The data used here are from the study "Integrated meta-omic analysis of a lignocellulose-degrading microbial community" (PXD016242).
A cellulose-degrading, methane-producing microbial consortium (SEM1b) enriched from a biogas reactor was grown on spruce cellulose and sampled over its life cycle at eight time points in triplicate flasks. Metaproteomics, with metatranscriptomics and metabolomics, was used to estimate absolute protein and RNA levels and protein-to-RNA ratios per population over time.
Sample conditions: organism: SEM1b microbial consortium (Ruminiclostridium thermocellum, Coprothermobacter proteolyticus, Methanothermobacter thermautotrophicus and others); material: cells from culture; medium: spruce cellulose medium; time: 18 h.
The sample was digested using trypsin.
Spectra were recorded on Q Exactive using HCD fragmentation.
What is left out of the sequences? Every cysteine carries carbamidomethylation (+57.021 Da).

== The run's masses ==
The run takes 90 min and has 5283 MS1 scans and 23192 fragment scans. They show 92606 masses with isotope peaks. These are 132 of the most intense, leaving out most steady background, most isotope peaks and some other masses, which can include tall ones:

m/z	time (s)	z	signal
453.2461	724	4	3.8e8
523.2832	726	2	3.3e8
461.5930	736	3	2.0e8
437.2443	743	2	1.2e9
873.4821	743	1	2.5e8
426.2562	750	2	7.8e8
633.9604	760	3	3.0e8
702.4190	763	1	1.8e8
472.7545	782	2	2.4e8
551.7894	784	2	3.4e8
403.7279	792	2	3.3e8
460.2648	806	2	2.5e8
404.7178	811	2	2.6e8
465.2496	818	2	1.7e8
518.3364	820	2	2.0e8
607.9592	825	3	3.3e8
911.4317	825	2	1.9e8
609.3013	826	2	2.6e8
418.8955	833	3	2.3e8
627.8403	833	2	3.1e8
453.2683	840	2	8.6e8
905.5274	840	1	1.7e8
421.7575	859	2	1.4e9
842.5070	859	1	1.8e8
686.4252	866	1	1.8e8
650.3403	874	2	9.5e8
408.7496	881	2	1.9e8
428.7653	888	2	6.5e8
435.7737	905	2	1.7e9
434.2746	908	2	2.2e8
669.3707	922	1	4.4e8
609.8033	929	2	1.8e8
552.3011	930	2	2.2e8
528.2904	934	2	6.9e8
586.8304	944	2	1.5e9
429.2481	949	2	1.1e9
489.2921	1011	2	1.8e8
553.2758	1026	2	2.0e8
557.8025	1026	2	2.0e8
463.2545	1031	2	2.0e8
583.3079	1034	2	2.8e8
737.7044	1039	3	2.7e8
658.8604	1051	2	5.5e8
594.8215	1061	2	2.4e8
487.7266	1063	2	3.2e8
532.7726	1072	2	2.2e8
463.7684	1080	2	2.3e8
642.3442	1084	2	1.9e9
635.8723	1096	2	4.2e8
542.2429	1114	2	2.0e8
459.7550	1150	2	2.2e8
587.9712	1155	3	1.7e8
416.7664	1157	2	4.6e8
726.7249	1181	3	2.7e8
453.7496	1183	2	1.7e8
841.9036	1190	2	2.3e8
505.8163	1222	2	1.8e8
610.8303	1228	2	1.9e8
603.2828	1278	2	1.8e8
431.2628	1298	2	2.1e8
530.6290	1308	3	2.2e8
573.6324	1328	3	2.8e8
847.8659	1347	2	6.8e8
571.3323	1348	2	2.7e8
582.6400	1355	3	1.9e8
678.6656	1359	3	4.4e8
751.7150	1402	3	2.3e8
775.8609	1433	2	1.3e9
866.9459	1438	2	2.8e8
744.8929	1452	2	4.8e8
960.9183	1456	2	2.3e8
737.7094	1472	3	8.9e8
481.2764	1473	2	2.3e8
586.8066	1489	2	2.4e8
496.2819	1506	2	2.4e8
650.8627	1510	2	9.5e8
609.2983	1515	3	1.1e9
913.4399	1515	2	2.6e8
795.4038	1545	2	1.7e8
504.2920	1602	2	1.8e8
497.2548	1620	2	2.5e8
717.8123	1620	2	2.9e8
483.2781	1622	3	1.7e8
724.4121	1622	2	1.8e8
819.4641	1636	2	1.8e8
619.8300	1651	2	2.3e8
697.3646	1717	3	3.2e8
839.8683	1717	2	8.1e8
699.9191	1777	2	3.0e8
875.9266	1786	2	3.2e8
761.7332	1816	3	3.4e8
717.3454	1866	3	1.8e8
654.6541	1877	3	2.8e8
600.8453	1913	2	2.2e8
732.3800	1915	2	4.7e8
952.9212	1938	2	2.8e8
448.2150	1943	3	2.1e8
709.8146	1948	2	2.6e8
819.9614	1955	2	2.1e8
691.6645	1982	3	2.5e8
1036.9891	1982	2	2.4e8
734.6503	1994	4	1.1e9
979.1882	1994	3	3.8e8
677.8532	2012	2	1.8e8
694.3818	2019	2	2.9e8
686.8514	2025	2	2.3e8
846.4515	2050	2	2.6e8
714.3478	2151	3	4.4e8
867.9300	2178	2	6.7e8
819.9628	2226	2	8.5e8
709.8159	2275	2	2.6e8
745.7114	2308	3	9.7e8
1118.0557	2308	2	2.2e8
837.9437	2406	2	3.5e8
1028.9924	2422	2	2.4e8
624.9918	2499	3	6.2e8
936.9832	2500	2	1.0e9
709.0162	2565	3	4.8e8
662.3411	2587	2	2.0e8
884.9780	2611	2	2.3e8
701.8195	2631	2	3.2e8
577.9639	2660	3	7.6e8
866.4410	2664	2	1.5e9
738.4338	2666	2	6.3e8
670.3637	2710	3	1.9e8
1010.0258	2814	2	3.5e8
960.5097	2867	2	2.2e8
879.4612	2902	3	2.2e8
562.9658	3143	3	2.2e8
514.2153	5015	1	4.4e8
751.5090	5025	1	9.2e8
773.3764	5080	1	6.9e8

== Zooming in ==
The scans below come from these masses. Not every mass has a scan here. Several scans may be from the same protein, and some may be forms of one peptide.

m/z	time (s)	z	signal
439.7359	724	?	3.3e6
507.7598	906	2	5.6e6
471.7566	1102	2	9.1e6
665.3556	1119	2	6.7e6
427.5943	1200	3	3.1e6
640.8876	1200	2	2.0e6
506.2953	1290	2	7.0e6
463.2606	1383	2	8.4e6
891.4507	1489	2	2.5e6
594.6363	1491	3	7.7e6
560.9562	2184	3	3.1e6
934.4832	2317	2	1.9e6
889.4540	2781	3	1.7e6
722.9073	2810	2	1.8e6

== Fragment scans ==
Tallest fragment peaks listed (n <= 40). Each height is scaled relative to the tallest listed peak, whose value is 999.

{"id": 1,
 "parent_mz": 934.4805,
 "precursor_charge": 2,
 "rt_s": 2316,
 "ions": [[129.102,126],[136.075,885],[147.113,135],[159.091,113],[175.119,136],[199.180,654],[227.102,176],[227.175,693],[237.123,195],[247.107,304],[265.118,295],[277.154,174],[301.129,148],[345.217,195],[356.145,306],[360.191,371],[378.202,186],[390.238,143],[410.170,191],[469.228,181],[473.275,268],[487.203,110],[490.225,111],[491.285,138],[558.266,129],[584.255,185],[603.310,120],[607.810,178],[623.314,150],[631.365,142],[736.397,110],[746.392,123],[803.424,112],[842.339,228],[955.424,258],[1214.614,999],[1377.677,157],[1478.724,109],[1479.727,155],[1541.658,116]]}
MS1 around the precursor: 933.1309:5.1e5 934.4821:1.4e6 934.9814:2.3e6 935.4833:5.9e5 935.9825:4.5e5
Peak assignments: y1-H2O at 129.102, imm Y at 136.075, y1 at 147.113, a2 at 199.180, internal PE at 227.102, b2 at 227.175, internal YT-CO at 237.123, internal YT-H2O at 247.107, internal YT at 265.118, internal LY at 277.154, internal PEE at 356.145, internal LYT-H2O at 360.191, internal LYT at 378.202, b3 at 390.238, internal PEEI at 469.228, b4-H2O at 473.275, internal EEID at 487.203, b4 at 491.285, internal PEEID at 584.255, y10++ at 607.810, y5 at 631.365, y6 at 746.392, y10 at 1214.614, y11 at 1377.677, y12 at 1478.724, y12 M+1 at 1479.727
Top candidate: LLYTYPEEIDEELIK, probability 99%
Protein: Ribosomal protein uS12 methylthiotransferase RimO (rimO, A3DDZ7, Acetivibrio thermocellus)

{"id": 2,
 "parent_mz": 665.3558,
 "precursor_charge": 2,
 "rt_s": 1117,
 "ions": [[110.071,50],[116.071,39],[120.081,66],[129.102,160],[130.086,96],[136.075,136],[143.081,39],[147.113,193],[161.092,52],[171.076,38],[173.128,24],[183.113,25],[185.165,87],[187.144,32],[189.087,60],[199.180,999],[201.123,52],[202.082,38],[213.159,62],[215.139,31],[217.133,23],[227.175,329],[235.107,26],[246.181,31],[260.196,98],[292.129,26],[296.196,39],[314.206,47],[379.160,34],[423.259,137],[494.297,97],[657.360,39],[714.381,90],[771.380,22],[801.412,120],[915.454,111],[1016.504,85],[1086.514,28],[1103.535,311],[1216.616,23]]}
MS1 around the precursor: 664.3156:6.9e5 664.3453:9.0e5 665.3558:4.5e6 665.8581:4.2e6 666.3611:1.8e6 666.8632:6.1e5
Peak assignments: y1-H2O at 129.102, y1-NH3 at 130.086, imm Y at 136.075, y1 at 147.113, internal ST-CO at 161.092, internal ST-H2O at 171.076, internal LS-CO at 173.128, internal LS-H2O at 183.113, internal ST at 189.087, a2 at 199.180, internal LS at 201.123, internal NS at 202.082, b2 at 227.175, internal YA at 235.107, y2 at 260.196, internal GYA at 292.129, b3-H2O at 296.196, b3 at 314.206, internal SGYA at 379.160, y3 at 423.259, y4 at 494.297, y5 at 657.360, y6 at 714.381, y7 at 801.412, y8 at 915.454, y9 at 1016.504, y10-NH3 at 1086.514, y10 at 1103.535, y11 at 1216.616
Top candidate: LLSTNSGYAYLK, probability 99%
Protein: Ribosomal protein uS12 methylthiotransferase RimO (rimO, A3DDZ7, Acetivibrio thermocellus)

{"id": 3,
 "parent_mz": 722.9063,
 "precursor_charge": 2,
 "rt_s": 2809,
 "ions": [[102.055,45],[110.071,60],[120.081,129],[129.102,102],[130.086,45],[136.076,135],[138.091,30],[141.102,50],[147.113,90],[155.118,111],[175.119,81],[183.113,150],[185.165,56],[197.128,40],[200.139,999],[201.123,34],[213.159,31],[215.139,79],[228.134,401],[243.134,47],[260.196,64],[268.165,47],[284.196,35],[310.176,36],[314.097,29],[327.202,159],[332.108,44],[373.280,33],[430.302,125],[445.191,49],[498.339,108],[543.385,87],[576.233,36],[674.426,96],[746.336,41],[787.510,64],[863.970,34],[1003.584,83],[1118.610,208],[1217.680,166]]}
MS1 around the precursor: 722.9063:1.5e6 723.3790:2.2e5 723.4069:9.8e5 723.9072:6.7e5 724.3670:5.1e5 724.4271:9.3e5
Peak assignments: imm E at 102.055, y1-H2O at 129.102, y1-NH3 at 130.086, y1 at 147.113, internal LV-CO at 185.165, a2 at 200.139, internal LV at 213.159, internal EI-CO at 215.139, b2 at 228.134, internal EI at 243.134, y2 at 260.196, internal LGL at 284.196, b3-NH3 at 310.176, internal DSE-H2O at 314.097, b3 at 327.202, internal DSE at 332.108, y3 at 373.280, y4 at 430.302, internal DSEI at 445.191, y5 at 543.385, y6 at 674.426, y7 at 787.510, y9 at 1003.584, y10 at 1118.610, y11 at 1217.680
Top candidate: NLVDSEIMLGLLK, probability 99%
Protein: Ribosomal protein uS12 methylthiotransferase RimO (rimO, A3DDZ7, Acetivibrio thermocellus)

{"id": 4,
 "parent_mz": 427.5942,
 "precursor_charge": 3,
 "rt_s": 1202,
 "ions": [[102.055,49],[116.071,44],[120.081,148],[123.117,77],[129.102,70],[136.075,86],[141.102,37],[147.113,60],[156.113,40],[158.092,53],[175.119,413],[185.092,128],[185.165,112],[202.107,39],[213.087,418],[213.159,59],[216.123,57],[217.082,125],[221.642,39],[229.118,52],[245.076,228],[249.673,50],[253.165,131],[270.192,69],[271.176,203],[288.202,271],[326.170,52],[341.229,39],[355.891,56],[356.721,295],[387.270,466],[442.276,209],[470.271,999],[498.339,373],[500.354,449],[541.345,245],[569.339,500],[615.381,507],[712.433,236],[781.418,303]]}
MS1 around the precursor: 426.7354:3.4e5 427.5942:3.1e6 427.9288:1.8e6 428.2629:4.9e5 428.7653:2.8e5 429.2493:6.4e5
Peak assignments: imm E at 102.055, y1-NH3 at 158.092, y1 at 175.119, internal PD-CO at 185.092, internal IV-CO at 185.165, internal PD at 213.087, internal IV at 213.159, internal EV at 229.118, b2-NH3 at 253.165, b2 at 270.192, y2-NH3 at 271.176, y2 at 288.202, internal EVP at 326.170, b3 at 341.229, y6++ at 356.721, y3 at 387.270, a4 at 442.276, b4 at 470.271, y4 at 500.354, a5 at 541.345, b5 at 569.339, y5 at 615.381, y6 at 712.433, b7 at 781.418
Top candidate: LRAEVPDIVLR, probability 99%
Protein: Ribosomal protein uS12 methylthiotransferase RimO (rimO, A3DDZ7, Acetivibrio thermocellus)

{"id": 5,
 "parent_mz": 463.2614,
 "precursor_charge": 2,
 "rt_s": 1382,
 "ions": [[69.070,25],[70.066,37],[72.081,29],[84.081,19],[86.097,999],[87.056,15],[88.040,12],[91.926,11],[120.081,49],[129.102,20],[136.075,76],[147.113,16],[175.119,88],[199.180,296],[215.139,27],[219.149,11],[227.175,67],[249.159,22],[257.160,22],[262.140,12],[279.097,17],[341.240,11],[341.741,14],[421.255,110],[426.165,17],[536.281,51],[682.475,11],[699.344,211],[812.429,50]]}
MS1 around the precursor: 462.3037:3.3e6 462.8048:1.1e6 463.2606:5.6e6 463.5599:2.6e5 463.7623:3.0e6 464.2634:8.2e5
Peak assignments: imm V at 72.081, imm L/I at 86.097, imm D at 88.040, imm F at 120.081, imm Y at 136.075, y1 at 175.119, a2 at 199.180, b2 at 227.175, y2-NH3 at 257.160, internal YD at 279.097, y3 at 421.255, internal YDF at 426.165, y4 at 536.281, y5 at 699.344, y6 at 812.429
Top candidate: ILYDFVR, probability 99%
Protein: Ribosomal protein uS12 methylthiotransferase RimO (rimO, A3DDZ7, Acetivibrio thermocellus)

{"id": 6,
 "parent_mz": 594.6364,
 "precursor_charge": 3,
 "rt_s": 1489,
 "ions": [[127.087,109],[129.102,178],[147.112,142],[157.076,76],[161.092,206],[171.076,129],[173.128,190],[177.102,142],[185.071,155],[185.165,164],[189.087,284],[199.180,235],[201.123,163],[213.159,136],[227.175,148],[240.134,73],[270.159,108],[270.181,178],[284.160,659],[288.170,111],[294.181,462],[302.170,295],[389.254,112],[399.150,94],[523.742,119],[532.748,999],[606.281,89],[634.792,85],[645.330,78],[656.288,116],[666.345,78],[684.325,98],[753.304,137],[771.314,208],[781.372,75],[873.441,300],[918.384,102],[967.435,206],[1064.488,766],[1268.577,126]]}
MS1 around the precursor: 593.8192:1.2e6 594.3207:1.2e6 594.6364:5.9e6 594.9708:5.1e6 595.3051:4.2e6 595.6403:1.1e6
Peak assignments: y1-H2O at 129.102, y1 at 147.112, a2 at 161.092, b2-H2O at 171.076, internal SL-CO at 173.128, internal IV-CO at 185.165, b2 at 189.087, internal LI-CO at 199.180, internal SL at 201.123, internal IV at 213.159, internal LI at 227.175, internal IVG at 270.181, b3-H2O at 284.160, y2 at 294.181, b3 at 302.170, internal PGED at 399.150, y9-H2O++ at 523.742, y9++ at 532.748, y10++ at 606.281, y11++ at 634.792, internal PGEDEK at 656.288, y5 at 666.345, y12++ at 684.325, y6 at 781.372, y8 at 967.435, y9 at 1064.488, y11 at 1268.577
Top candidate: TSLIVGFPGEDEKDFK, probability 99%
Protein: Ribosomal protein uS12 methylthiotransferase RimO (rimO, A3DDZ7, Acetivibrio thermocellus)

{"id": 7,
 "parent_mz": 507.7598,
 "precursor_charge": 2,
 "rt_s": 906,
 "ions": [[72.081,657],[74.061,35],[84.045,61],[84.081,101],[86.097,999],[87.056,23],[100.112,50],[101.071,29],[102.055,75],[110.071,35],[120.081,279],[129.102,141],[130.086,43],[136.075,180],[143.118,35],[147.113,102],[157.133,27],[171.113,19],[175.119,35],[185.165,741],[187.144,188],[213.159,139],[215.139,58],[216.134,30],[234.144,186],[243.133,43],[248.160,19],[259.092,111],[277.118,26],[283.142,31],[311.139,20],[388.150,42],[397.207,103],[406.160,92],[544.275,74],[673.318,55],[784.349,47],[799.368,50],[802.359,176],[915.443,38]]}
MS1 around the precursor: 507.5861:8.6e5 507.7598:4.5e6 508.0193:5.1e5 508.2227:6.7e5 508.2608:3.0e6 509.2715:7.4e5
Peak assignments: imm V at 72.081, imm E-H2O at 84.045, imm K-NH3 at 84.081, imm L/I at 86.097, imm E at 102.055, imm F at 120.081, y1-H2O at 129.102, y1-NH3 at 130.086, imm Y at 136.075, y1 at 147.113, a2 at 185.165, b2 at 213.159, internal IE-CO at 215.139, y2-H2O at 216.134, y2 at 234.144, internal IE at 243.133, internal EE at 259.092, internal EF at 277.118, internal FY-CO at 283.142, internal FY at 311.139, internal EEF-H2O at 388.150, y3 at 397.207, internal EEF at 406.160, y4 at 544.275, y5 at 673.318, y6-H2O at 784.349, y6 at 802.359, y7 at 915.443
Top candidate: VIEEFYSK, probability 99%
Protein: Ribosomal protein uS12 methylthiotransferase RimO (rimO, A3DDZ7, Acetivibrio thermocellus)

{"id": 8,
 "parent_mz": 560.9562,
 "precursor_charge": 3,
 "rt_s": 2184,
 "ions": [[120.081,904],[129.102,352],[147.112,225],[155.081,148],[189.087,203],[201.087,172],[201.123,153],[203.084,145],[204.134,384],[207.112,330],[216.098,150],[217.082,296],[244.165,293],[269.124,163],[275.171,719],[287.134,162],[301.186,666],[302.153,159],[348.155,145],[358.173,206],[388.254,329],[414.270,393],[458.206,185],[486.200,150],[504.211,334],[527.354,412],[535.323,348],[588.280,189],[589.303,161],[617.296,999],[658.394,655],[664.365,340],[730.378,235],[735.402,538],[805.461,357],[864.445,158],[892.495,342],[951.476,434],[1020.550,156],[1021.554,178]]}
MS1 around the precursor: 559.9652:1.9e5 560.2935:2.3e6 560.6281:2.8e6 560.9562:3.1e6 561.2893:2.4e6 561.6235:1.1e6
Peak assignments: imm F at 120.081, y1-H2O at 129.102, y1 at 147.112, internal SE-CO at 189.087, internal EA at 201.087, internal IS at 201.123, y2 at 204.134, internal SE at 217.082, y3 at 275.171, internal AEF at 348.155, y4 at 388.254, b4-H2O at 486.200, b4 at 504.211, y5 at 535.323, a5 at 589.303, b5 at 617.296, y6 at 664.365, b6 at 730.378, y7 at 735.402, y8 at 864.445, y9 at 951.476
Top candidate: KMEDIISEAEFLAGK, probability 99%
Protein: Ribosomal protein uS12 methylthiotransferase RimO (rimO, A3DDZ7, Acetivibrio thermocellus)
Likely interfering peptide: ASQAMVAGASFMLLGPK, charge 3, m/z 560.29; its peaks: y2 at 244.165, b3 at 287.134, y3 at 301.186, b4 at 358.173, y4 at 414.270, y5 at 527.354, b6 at 588.280, y6 at 658.394, y7 at 805.461, y8 at 892.495, y10 at 1020.550

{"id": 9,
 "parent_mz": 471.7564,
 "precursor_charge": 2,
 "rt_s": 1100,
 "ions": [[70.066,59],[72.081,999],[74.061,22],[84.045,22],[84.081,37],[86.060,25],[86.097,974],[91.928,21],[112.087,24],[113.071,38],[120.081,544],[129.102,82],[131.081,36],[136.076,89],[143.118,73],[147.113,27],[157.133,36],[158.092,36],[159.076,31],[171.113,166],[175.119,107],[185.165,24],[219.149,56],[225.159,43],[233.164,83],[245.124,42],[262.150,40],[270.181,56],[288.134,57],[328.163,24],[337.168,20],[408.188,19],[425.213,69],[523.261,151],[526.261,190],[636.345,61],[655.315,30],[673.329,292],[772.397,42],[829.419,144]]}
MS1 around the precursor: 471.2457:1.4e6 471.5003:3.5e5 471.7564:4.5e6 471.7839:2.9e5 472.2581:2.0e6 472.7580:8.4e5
Peak assignments: imm V at 72.081, imm T at 74.061, imm L/I at 86.097, imm R-NH3 at 112.087, imm F at 120.081, imm Y at 136.076, a2 at 143.118, y1-NH3 at 158.092, b2 at 171.113, y1 at 175.119, y2-NH3 at 245.124, y2 at 262.150, b3 at 270.181, y5-H2O++ at 328.163, y5++ at 337.168, y3-NH3 at 408.188, y3 at 425.213, y4 at 526.261, y5-H2O at 655.315, y5 at 673.329, y6 at 772.397, y7 at 829.419
Top candidate: LGVFTYSR, probability 99%
Protein: Ribosomal protein uS12 methylthiotransferase RimO (rimO, A3DDZ7, Acetivibrio thermocellus)

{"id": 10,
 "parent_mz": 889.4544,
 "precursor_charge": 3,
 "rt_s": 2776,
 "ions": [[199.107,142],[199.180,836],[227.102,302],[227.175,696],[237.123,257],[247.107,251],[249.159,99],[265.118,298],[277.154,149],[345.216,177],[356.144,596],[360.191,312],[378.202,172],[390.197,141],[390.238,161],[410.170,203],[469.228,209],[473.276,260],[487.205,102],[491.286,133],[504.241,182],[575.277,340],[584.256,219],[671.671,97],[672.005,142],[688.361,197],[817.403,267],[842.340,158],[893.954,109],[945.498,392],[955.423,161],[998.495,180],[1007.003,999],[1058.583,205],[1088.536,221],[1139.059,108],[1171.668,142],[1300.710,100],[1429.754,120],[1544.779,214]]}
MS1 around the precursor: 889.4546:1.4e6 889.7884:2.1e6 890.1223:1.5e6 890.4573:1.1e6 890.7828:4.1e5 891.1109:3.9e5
Against scan 1, the neutral mass is about 798.39 Da heavier. Recurring here: that scan's b2, b3 and b4. Moved by the same mass, divided by the ion's charge: that scan's y1 to 945.498 (y8 here), y5 to 1429.754 (y12 here), y6 to 1544.779 (y13 here), y10++ to 1007.003 (y17++ here).
Peak assignments: internal PE-CO at 199.107, a2 at 199.180, internal PE at 227.102, b2 at 227.175, internal YT-CO at 237.123, internal YT-H2O at 247.107, internal LY-CO at 249.159, internal YT at 265.118, internal LY at 277.154, internal PEE at 356.144, internal LYT-H2O at 360.191, internal LYT at 378.202, y3 at 390.197, b3 at 390.238, internal PEEI at 469.228, b4-H2O at 473.276, internal EEID at 487.205, b4 at 491.286, y4 at 504.241, y5 at 575.277, internal PEEID at 584.256, y6 at 688.361, y7 at 817.403, y15++ at 893.954, y8 at 945.498, y17-NH3++ at 998.495, y17++ at 1007.003, y9 at 1058.583, y18++ at 1088.536, y10 at 1171.668, y11 at 1300.710, y12 at 1429.754, y13 at 1544.779
Top candidate: LLYTYPEEIDEELIKEIANNEK, probability 99%
Protein: Ribosomal protein uS12 methylthiotransferase RimO (rimO, A3DDZ7, Acetivibrio thermocellus)

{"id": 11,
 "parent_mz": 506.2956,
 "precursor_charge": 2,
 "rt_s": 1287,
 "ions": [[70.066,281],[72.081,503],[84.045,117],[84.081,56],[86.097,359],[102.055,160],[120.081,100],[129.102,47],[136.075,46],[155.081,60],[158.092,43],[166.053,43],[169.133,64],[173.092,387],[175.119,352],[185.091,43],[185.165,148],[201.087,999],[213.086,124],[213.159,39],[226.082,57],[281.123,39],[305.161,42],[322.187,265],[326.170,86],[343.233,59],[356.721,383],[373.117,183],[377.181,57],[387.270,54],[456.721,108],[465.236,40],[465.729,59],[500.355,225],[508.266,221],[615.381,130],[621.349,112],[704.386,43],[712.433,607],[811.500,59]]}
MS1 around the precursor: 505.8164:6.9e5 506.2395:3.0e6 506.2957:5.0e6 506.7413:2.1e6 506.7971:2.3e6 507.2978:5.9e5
Relative to scan 4, this peptide measures about 269.18 Da lighter. The peaks in common include scan 4's y1, y3, y4, y5, y6 and y6++. Shifted by that mass: that scan's b4 to 201.087 (b2 here).
Peak assignments: imm P at 70.066, imm V at 72.081, imm E-H2O at 84.045, imm L/I at 86.097, imm E at 102.055, y1-NH3 at 158.092, a2 at 173.092, y1 at 175.119, internal PD-CO at 185.091, internal IV-CO at 185.165, b2 at 201.087, internal PD at 213.086, internal IV at 213.159, internal EVP at 326.170, y6++ at 356.721, y3 at 387.270, y4 at 500.355, y5 at 615.381, y6 at 712.433, y7 at 811.500
Top candidate: AEVPDIVLR, probability 99%
Protein: Ribosomal protein uS12 methylthiotransferase RimO (rimO, A3DDZ7, Acetivibrio thermocellus)

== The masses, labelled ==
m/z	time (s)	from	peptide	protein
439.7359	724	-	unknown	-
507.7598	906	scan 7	VIEEFYSK	rimO
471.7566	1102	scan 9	LGVFTYSR	rimO
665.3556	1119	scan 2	LLSTNSGYAYLK	rimO
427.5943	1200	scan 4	LRAEVPDIVLR	rimO
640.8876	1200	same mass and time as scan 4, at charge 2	LRAEVPDIVLR	rimO
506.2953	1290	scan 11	AEVPDIVLR	rimO
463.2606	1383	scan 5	ILYDFVR	rimO
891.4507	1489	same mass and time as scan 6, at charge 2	TSLIVGFPGEDEKDFK	rimO
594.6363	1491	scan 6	TSLIVGFPGEDEKDFK	rimO
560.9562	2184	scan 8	KMEDIISEAEFLAGK	rimO
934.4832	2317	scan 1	LLYTYPEEIDEELIK	rimO
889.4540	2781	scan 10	LLYTYPEEIDEELIKEIANNEK	rimO
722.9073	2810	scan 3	NLVDSEIMLGLLK	rimO

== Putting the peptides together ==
- Scans 1, 2, 3, 4, 5, 6, 7, 8, 9, 10 and 11: 11 peptides of Ribosomal protein uS12 methylthiotransferase RimO (rimO, A3DDZ7, Acetivibrio thermocellus). These scans cover residues 15-27, 112-119, 146-157, 182-196, 239-260, 296-329 and 336-343 of its 453 residues.